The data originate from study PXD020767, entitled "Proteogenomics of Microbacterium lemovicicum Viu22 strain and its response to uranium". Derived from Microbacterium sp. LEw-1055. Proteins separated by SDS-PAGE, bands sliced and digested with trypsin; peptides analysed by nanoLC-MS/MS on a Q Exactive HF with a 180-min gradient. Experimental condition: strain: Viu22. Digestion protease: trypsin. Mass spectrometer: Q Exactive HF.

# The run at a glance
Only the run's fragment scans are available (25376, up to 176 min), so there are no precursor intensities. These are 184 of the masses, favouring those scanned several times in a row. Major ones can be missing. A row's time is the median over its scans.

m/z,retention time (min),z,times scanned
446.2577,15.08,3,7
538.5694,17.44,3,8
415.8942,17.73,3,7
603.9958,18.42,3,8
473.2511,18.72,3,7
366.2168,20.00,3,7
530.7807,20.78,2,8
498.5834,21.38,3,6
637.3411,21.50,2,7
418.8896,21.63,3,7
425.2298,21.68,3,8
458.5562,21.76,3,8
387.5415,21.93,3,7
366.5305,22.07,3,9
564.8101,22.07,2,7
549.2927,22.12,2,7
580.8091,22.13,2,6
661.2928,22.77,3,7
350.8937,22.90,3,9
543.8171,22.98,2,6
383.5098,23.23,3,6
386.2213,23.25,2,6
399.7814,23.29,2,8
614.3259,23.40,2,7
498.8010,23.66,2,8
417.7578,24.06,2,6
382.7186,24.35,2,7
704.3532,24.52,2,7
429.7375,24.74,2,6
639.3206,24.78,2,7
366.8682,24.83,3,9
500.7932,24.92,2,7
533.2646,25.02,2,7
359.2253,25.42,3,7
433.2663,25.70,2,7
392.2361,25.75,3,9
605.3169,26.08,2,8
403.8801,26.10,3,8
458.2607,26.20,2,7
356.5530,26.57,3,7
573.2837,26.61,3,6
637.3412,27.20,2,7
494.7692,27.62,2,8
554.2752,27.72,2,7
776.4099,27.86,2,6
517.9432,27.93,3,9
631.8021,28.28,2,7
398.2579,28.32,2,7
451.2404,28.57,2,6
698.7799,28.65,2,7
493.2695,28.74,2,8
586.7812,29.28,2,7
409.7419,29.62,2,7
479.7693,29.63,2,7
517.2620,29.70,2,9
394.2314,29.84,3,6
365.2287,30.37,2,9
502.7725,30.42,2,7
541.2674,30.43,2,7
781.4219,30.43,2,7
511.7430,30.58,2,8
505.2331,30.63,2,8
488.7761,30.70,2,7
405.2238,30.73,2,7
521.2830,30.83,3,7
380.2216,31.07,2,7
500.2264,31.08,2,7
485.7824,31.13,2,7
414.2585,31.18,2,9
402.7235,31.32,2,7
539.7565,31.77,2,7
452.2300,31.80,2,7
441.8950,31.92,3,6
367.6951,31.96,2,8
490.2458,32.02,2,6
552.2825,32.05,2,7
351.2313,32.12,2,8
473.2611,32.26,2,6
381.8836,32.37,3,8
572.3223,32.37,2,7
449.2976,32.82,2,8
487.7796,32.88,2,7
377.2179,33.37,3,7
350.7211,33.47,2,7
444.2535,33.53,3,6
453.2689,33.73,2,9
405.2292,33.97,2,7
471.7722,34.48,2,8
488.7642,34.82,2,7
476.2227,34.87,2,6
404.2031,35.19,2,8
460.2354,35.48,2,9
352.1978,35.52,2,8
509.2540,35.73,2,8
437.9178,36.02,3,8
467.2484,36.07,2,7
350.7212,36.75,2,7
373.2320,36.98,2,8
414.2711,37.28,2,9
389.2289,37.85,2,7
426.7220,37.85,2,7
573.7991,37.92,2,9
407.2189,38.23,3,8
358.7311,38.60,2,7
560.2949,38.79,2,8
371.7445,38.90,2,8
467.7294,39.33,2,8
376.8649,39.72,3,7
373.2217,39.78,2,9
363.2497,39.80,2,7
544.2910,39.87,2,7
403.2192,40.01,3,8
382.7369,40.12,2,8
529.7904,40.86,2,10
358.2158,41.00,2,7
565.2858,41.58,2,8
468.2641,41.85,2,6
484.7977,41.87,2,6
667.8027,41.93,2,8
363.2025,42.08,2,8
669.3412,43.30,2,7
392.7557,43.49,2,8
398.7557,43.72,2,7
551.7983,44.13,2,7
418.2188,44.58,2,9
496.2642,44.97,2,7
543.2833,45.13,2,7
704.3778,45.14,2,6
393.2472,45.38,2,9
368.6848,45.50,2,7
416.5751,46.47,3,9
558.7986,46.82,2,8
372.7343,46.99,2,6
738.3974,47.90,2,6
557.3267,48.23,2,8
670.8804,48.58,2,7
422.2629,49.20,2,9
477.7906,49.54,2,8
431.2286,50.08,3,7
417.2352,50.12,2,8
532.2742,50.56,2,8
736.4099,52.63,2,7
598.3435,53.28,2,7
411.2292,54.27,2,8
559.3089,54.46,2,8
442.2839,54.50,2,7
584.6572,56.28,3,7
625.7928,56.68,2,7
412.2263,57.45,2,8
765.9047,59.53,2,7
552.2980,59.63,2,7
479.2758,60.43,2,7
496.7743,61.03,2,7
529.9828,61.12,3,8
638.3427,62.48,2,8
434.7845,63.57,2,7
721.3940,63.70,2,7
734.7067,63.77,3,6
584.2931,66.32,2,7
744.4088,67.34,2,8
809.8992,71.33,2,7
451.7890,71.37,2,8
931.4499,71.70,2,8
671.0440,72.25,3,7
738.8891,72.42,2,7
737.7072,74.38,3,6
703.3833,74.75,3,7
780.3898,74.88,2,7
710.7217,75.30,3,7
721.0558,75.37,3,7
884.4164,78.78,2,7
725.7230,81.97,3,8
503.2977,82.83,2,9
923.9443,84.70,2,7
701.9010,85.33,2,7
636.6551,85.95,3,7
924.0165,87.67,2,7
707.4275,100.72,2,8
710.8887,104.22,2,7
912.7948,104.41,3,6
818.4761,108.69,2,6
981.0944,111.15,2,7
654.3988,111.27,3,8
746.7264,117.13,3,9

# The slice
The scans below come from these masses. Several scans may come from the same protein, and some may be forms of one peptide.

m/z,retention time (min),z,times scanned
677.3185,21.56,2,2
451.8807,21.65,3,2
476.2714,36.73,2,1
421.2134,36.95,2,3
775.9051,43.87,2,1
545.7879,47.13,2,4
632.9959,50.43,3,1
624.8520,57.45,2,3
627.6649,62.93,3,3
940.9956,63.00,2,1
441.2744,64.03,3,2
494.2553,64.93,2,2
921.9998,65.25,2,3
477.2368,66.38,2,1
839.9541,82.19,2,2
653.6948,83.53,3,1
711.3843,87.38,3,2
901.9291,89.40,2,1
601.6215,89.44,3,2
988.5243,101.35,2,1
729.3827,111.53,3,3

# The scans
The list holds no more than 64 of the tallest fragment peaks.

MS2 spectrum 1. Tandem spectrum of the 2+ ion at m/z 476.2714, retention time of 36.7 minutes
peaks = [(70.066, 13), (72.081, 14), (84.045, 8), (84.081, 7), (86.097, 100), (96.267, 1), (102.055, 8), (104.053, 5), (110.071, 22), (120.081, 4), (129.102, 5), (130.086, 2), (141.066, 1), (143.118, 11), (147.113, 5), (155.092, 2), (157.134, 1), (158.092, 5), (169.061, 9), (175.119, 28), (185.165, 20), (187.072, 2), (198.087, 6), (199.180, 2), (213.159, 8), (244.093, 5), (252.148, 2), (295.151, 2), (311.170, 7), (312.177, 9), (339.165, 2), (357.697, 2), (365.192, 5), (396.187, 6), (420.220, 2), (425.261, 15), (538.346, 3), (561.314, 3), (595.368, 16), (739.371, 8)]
Leading candidate: EGGLGILHR [0.75]; or EGGIGILHR [0.20]
From: a variant or close relative of Inosine-5'-monophosphate dehydrogenase (guaB, A0A147F0E8, Microbacterium testaceum)
Fragment annotation (first sequence): immonium E-H2O 84.045, immonium L/I 86.097, a1 102.055, immonium H 110.071, y1-NH3 158.092, b2-H2O 169.061, y1 175.119, b2 187.072, b3 244.093, y2-NH3 295.151, y2 312.177, b4-H2O 339.165, b5-H2O 396.187, y3 425.261, y4 538.346, y5 595.368

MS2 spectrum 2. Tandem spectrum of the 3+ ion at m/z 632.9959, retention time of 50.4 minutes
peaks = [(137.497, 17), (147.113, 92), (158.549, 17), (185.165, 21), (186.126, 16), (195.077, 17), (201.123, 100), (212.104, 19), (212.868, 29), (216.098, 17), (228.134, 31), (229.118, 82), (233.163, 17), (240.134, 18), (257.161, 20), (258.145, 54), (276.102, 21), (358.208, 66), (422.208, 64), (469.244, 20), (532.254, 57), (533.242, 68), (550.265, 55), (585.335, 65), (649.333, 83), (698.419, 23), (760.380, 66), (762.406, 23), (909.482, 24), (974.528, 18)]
Leading candidate: LKETSSNVEFLVQM(ox)QK [0.90]
Fragment annotation: y1 147.113, internal VE-CO 201.123, internal VQ 228.134, internal VE 229.118, y2-H2O 257.161, y2-NH3 258.145, internal QM(ox) 276.102, y3-CH4SO 358.208, y3 422.208, y4-H2O 532.254, y4-NH3 533.242, y4 550.265, y5-CH4SO 585.335, y5 649.333, y6-CH4SO 698.419, b7 760.380, y6 762.406, y7 909.482, y8-CH4SO 974.528

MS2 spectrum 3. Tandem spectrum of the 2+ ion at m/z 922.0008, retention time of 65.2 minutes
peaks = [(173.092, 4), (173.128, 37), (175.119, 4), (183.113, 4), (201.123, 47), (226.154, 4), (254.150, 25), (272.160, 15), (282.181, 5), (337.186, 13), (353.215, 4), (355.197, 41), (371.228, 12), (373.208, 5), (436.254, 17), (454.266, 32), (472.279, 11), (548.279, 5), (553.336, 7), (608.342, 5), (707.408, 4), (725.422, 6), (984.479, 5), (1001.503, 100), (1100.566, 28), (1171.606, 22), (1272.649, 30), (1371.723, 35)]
Leading candidate: TVATVVTAVPLNEAQSSR [0.99]
Fragment annotation: internal AT 173.092, a2 173.128, y1 175.119, b2-H2O 183.113, b2 201.123, b3-H2O 254.150, b3 272.160, b4-H2O 355.197, internal VATV 371.228, b4 373.208, b5-H2O 454.266, b5 472.279, y5 548.279, b6-H2O 553.336, b8-H2O 725.422, y9-NH3 984.479, y9 1001.503, y10 1100.566, y11 1171.606, y12 1272.649, y13 1371.723

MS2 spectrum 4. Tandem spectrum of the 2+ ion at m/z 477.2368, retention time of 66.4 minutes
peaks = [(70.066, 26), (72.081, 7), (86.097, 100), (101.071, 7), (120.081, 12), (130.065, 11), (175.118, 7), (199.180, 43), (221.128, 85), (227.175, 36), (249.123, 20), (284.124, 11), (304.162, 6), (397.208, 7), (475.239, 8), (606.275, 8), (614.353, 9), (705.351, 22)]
Leading candidate: TFVMWGGR [0.99]
From: Xylose isomerase (xylA, A0A147F4J9, Microbacterium testaceum)
Fragment annotation: immonium V 72.081, immonium F 120.081, y1 175.118, a2 221.128, b2 249.123, y4 475.239, y5 606.275, y6 705.351

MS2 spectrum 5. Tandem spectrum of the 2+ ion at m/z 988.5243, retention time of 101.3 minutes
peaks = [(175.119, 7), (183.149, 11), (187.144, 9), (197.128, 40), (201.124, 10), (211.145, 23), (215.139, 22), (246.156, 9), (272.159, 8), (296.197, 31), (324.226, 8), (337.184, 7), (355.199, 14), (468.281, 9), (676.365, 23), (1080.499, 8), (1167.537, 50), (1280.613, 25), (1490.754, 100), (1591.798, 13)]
Leading candidate: ITVATPLLSSAMDTVTEAR [0.99]
From: Inosine-5'-monophosphate dehydrogenase (guaB, A0A147F0E8, Microbacterium testaceum)
Fragment annotation: y1 175.119, internal PL-CO 183.149, a2 187.144, b2-H2O 197.128, internal TV 201.124, internal PL 211.145, b2 215.139, y2 246.156, internal TVA 272.159, b3-H2O 296.197, internal PLL 324.226, b5-H2O 468.281, y6 676.365, y10 1080.499, y11 1167.537, y12 1280.613, y14 1490.754, y15 1591.798

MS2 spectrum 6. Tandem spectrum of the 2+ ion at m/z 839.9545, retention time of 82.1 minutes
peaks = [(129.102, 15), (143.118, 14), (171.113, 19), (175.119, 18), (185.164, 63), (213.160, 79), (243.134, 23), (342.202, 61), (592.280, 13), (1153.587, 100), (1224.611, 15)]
Leading candidate: VIEIAPAPNLDEELR [0.90]
Fragment annotation: y1 175.119, a2 185.164, b2 213.160, internal IE 243.134, b3 342.202, y10 1153.587, y11 1224.611

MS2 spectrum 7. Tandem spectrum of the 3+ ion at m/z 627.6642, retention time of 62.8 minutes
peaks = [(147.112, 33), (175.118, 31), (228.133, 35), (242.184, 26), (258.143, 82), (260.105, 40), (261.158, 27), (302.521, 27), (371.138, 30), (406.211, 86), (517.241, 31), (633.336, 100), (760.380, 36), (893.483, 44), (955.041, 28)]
Compared with scan 2, the neutral mass is about 16.00 Da lighter. Shared peaks include scan 2's b7 and y1. Moved by the same mass: scan 2's y3 to 406.211, y5 to 633.336, y7 to 893.483.
Leading candidate: LKETSSNVEFLVQMQK [0.90]
Fragment annotation: y1 147.112, internal VQ 228.133, b2 242.184, y2-NH3 258.143, internal QM 260.105, internal FL 261.158, y3 406.211, y4-NH3 517.241, y5 633.336, b7 760.380, y7 893.483

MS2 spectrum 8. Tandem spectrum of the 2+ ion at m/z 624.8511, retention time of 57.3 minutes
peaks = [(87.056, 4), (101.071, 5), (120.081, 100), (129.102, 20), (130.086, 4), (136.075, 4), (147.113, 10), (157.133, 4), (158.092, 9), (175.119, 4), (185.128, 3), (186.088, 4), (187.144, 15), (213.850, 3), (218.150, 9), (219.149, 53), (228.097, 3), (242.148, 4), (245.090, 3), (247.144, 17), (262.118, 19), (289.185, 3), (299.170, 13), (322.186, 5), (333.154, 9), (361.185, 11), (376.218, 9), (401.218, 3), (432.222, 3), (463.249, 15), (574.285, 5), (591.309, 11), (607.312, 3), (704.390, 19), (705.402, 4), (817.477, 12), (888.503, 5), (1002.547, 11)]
Leading candidate: VFNALLQSSAAK [0.99]
From: a variant or close relative of ATP synthase gamma chain (atpG, A0A2T7WWV3, Microbacterium testaceum)
Fragment annotation: immonium N 87.056, immonium Q 101.071, immonium F 120.081, y1-H2O 129.102, y1-NH3 130.086, y1 147.113, internal AL-CO 157.133, internal NA-CO 158.092, internal AL 185.128, internal NA 186.088, y2 218.150, a2 219.149, internal LQ 242.148, b2 247.144, internal FN 262.118, y3 289.185, internal NAL 299.170, internal FNA 333.154, b3 361.185, y4 376.218, b4 432.222, y5 463.249, y6-NH3 574.285, y6 591.309, y7 704.390, y8 817.477, y9 888.503, y10 1002.547

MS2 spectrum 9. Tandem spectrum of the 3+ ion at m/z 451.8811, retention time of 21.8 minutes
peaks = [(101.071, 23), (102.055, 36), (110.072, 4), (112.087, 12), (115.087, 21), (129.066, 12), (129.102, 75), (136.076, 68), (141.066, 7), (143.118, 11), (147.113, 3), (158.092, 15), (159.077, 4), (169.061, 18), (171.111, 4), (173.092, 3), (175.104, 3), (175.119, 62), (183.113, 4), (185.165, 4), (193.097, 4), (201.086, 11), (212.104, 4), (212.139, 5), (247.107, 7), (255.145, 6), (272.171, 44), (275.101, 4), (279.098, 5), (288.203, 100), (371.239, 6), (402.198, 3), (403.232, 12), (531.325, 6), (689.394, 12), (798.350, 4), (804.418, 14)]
Leading candidate: EGAEYDSAKDIR [0.99]
From: Xylose isomerase (xylA, A0A147F4J9, Microbacterium testaceum)
Fragment annotation: internal GA-CO 101.071, a1 102.055, immonium R-NH3 112.087, internal GA 129.066, immonium Y 136.076, y1-NH3 158.092, a2 159.077, b2-H2O 169.061, internal AE-CO 173.092, y1 175.119, internal AE 201.086, internal YD 279.098, y2 288.203, internal DSAK 402.198, y3 403.232, y4 531.325, y6 689.394, y7 804.418

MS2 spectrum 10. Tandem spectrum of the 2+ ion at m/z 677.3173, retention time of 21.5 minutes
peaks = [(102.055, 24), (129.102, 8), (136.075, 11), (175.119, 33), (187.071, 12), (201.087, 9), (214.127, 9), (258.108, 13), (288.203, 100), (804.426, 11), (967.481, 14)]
Same neutral mass as scan 9, at another charge and at about the same time. The peaks in common include scan 9's y1, y2 and y7.
Leading candidate: EGAEYDSAKDIR [0.99]
From: Xylose isomerase (xylA, A0A147F4J9, Microbacterium testaceum)
Fragment annotation: a1 102.055, immonium Y 136.075, y1 175.119, b2 187.071, internal AE 201.087, b3 258.108, y2 288.203, y7 804.426, y8 967.481

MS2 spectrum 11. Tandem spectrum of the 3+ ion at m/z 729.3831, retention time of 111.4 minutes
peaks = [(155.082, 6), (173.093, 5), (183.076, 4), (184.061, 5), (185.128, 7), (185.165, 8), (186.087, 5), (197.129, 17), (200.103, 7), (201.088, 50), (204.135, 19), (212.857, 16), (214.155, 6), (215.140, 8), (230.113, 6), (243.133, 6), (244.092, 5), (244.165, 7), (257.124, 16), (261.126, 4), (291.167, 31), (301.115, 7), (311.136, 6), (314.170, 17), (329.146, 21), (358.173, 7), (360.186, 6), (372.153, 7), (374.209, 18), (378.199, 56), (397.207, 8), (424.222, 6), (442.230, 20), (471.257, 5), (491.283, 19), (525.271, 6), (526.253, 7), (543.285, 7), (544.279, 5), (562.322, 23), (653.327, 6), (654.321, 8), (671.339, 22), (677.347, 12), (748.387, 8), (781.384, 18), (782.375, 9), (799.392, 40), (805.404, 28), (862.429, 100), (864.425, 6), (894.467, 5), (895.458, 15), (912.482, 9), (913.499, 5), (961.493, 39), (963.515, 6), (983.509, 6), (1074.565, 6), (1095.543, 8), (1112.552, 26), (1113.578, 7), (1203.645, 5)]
Leading candidate: QAEITQQIAEIVGGADALSSGK [0.99]
From: ATP synthase gamma chain (atpG, A0A2T7WWV3, Microbacterium testaceum)
Fragment annotation: internal AE-CO 173.093, b2-NH3 183.076, internal IA 185.128, internal GGA 186.087, internal IT-H2O 197.129, b2 200.103, internal AE 201.088, y2 204.135, internal IT 215.140, internal TQ 230.113, internal EI 243.133, internal GAD 244.092, internal QQ 257.124, y3 291.167, internal GGAD 301.115, b3-H2O 311.136, internal AEI 314.170, b3 329.146, internal TQQ 358.173, y4-H2O 360.186, y4 378.199, b4-H2O 424.222, b4 442.230, internal ITQQ 471.257, y5 491.283, b5-H2O 525.271, b5-NH3 526.253, b5 543.285, y6 562.322, b6-H2O 653.327, b6-NH3 654.321, b6 671.339, y7 677.347, y8 748.387, b7-H2O 781.384, b7-NH3 782.375, b7 799.392, y9 805.404, y10 862.429, b8-H2O 894.467, b8-NH3 895.458, b8 912.482, y11 961.493, b9 983.509, y12 1074.565, b10-NH3 1095.543, b10 1112.552

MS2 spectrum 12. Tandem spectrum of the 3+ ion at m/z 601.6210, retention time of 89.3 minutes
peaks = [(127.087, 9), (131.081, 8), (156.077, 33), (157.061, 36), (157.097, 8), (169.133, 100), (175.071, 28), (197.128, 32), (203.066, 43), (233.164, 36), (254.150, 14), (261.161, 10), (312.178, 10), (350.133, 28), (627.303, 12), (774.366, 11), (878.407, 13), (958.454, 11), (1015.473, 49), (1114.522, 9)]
Leading candidate: SDFLEPVGPSFWERH [0.99]
Fragment annotation: y1 156.077, internal VG 157.097, internal PV-CO 169.133, a2 175.071, internal PV 197.128, b2 203.066, internal FL-CO 233.164, internal PVG 254.150, internal FL 261.161, y2 312.178, b3 350.133, y4 627.303, y5 774.366, y7 958.454, y8 1015.473

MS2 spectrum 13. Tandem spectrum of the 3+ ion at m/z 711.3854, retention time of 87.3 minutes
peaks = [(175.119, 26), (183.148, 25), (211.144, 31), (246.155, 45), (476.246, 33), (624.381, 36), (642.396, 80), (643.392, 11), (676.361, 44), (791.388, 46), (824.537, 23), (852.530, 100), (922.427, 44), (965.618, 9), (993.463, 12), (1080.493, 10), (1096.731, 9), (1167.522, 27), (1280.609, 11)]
Against scan 5, this peptide measures about 156.10 Da heavier. Recurring here: scan 5's y1, y2, y6, y10, y11 and y12.
Leading candidate: RITVATPLLSSAMDTVTEAR [0.99]
From: Inosine-5'-monophosphate dehydrogenase (guaB, A0A147F0E8, Microbacterium testaceum)
Fragment annotation: y1 175.119, internal PL-CO 183.148, internal PL 211.144, y2 246.155, y4 476.246, b6-H2O 624.381, b6 642.396, y6 676.361, y7 791.388, a8 824.537, b8 852.530, y8 922.427, b9 965.618, y9 993.463, y10 1080.493, y11 1167.522, y12 1280.609

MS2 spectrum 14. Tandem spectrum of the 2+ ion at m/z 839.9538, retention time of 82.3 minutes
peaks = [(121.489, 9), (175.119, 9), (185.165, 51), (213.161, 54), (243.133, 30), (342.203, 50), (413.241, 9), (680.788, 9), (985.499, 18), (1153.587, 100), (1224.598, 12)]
Same precursor as scan 6 and at about the same time. Shared peaks include scan 6's b2, b3, y1 and y10.
Leading candidate: VIEIAPAPNLDEELR [0.90]
Fragment annotation: y1 175.119, a2 185.165, b2 213.161, internal IE 243.133, b3 342.203, y8 985.499, y10 1153.587

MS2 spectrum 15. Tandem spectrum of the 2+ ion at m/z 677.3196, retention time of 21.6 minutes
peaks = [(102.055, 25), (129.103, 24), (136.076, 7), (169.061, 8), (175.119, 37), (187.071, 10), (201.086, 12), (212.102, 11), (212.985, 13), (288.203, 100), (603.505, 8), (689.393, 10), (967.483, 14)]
Same neutral mass as scan 9, in a different charge state and at about the same time. Recurring here: scan 9's y1, y2 and y6.
Leading candidate: EGAEYDSAKDIR [0.90]
From: Xylose isomerase (xylA, A0A147F4J9, Microbacterium testaceum)
Fragment annotation: a1 102.055, immonium Y 136.076, b2-H2O 169.061, y1 175.119, b2 187.071, internal AE 201.086, y2 288.203, y6 689.393, y8 967.483

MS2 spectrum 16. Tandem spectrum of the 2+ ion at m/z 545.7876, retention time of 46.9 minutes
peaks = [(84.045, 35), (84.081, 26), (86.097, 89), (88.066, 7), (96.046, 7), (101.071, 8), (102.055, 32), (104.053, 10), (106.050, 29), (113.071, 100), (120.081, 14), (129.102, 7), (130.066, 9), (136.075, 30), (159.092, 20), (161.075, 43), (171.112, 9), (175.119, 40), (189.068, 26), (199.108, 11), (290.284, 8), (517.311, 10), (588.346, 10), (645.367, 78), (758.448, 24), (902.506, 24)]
Leading candidate: GMGSLGALQTR [0.99]
From: Inosine-5'-monophosphate dehydrogenase (guaB, A0A147F0E8, Microbacterium testaceum)
Fragment annotation: immonium Q-NH3 84.045, immonium L/I 86.097, immonium Q 101.071, immonium M 104.053, a2 161.075, internal LG 171.112, y1 175.119, b2 189.068, y4 517.311, y5 588.346, y6 645.367, y7 758.448, y9 902.506

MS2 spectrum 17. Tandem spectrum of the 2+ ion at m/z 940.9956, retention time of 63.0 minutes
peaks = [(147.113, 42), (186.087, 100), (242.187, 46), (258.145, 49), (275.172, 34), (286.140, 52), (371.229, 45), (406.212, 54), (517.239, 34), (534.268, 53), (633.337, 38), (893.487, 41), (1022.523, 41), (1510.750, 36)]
The same neutral mass as scan 7, at another charge and at about the same time. Shared peaks include that scan's b2, y1, y3, y5 and y7.
Leading candidate: LKETSSNVEFLVQMQK [0.99]
Fragment annotation: y1 147.113, b2 242.187, y2-NH3 258.145, y2 275.172, b3 371.229, y3 406.212, y4-NH3 517.239, y4 534.268, y5 633.337, y7 893.487, y8 1022.523, y13 1510.750

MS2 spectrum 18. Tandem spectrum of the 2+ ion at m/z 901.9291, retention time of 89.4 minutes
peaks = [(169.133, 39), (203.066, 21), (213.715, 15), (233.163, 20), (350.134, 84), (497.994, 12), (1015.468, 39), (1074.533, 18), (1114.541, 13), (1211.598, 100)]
Same neutral mass as scan 12, at another charge and at about the same time. The peaks in common include that scan's b2, b3 and y8.
Leading candidate: SDFLEPVGPSFWERH [0.90]
Fragment annotation: b2 203.066, b3 350.134, y8 1015.468, y9 1114.541, y10 1211.598

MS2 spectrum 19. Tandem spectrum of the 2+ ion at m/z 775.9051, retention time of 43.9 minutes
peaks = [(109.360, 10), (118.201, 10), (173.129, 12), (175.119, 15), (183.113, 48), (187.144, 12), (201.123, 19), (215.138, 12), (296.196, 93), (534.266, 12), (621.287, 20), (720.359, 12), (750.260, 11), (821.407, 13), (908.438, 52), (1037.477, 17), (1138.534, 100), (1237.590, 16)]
Leading candidate: VTLVTESTVSSGASGR [0.99]
Fragment annotation: a2 173.129, y1 175.119, b2-H2O 183.113, internal TL-CO 187.144, b2 201.123, internal TL 215.138, b3-H2O 296.196, y6 534.266, y7 621.287, y8 720.359, y9 821.407, y10 908.438, y11 1037.477, y12 1138.534, y13 1237.590

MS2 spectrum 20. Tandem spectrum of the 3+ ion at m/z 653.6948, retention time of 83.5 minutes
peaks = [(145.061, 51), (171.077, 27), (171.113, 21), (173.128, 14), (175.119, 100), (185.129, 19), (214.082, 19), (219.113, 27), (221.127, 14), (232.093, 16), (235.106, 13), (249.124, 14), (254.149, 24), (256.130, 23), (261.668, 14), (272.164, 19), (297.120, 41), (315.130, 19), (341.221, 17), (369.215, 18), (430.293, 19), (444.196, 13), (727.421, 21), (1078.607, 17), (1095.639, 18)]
Leading candidate: SGSTFALSLPTGLPAEVRR [0.90]
Fragment annotation: b2 145.061, internal GL 171.113, y1 175.119, internal AL 185.129, b3-H2O 214.082, internal FA 219.113, internal TF-CO 221.127, b3 232.093, internal TF 249.124, internal ALS-H2O 254.149, internal PTG 256.130, internal ALS 272.164, b4-H2O 315.130, internal LPTG 369.215, y3 430.293, y6 727.421, y10-NH3 1078.607, y10 1095.639

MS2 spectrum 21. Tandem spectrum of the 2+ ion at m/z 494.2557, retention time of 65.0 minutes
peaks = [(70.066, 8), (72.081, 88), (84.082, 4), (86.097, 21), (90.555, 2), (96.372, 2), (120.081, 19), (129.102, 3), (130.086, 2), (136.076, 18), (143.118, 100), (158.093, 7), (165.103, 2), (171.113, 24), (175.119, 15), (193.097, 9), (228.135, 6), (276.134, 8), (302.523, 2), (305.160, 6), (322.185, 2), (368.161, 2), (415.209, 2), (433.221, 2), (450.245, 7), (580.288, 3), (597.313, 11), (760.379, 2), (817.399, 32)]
Leading candidate: AVGYFQFR [0.99]
From: ATP synthase gamma chain (atpG, A0A2T7WWV3, Microbacterium testaceum)
Fragment annotation: immonium V 72.081, immonium F 120.081, immonium Y 136.076, a2 143.118, y1-NH3 158.093, b2 171.113, y1 175.119, b3 228.135, internal FQ 276.134, y2-NH3 305.160, y2 322.185, internal GYF 368.161, y3-NH3 433.221, y3 450.245, y4-NH3 580.288, y4 597.313, y5 760.379, y6 817.399

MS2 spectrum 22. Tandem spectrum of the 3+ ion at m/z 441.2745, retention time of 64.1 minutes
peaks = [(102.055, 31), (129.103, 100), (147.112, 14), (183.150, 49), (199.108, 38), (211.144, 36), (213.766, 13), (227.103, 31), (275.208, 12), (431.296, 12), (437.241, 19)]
Leading candidate: PEPIIELVGVKK [0.90]
Fragment annotation: immonium E 102.055, y1-H2O 129.103, y1 147.112, a2 199.108, b2 227.103, y2 275.208, y4 431.296, b4 437.241

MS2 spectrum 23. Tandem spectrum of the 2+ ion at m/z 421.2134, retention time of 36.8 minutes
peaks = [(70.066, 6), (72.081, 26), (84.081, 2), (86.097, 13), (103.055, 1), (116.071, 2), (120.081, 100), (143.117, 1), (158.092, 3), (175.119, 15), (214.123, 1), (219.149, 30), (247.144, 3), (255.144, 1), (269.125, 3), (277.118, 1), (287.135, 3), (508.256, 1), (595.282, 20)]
Leading candidate: FVSGFER [0.98]
From: Inosine-5'-monophosphate dehydrogenase (guaB, A0A147F0E8, Microbacterium testaceum)
Fragment annotation: immonium V 72.081, immonium F 120.081, y1-NH3 158.092, y1 175.119, a2 219.149, b2 247.144, internal FE 277.118, y2-NH3 287.135, y4 508.256, y5 595.282

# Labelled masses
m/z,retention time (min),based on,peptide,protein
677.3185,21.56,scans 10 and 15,EGAEYDSAKDIR,xylA
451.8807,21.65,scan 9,EGAEYDSAKDIR,xylA
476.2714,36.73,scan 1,EGGLGILHR (I or L uncertain),a variant or close relative of guaB
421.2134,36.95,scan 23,FVSGFER,guaB
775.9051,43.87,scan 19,VTLVTESTVSSGASGR,-
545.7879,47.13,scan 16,GMGSLGALQTR,guaB
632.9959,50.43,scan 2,LKETSSNVEFLVQM(ox)QK,-
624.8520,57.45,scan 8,VFNALLQSSAAK,a variant or close relative of atpG
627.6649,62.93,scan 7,LKETSSNVEFLVQMQK,-
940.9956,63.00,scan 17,LKETSSNVEFLVQMQK,-
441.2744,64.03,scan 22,PEPIIELVGVKK,-
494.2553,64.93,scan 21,AVGYFQFR,atpG
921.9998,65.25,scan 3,TVATVVTAVPLNEAQSSR,-
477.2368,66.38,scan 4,TFVMWGGR,xylA
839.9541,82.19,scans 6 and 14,VIEIAPAPNLDEELR,-
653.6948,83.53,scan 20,SGSTFALSLPTGLPAEVRR,-
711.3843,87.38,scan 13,RITVATPLLSSAMDTVTEAR,guaB
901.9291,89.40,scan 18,SDFLEPVGPSFWERH,-
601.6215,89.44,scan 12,SDFLEPVGPSFWERH,-
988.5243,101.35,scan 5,ITVATPLLSSAMDTVTEAR,guaB
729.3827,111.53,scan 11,QAEITQQIAEIVGGADALSSGK,atpG

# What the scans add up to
- Scans 1, 5, 13, 16 and 23: 5 peptides of Inosine-5'-monophosphate dehydrogenase (guaB, A0A147F0E8, Microbacterium testaceum) or of its close relatives.
- Scans 4, 9, 10 and 15: 2 peptides of Xylose isomerase (xylA, A0A147F4J9, Microbacterium testaceum). These scans cover residues 132-151 of its 395 residues.
- Scans 8, 11 and 21: 3 peptides of ATP synthase gamma chain (atpG, A0A2T7WWV3, Microbacterium testaceum) or of its close relatives.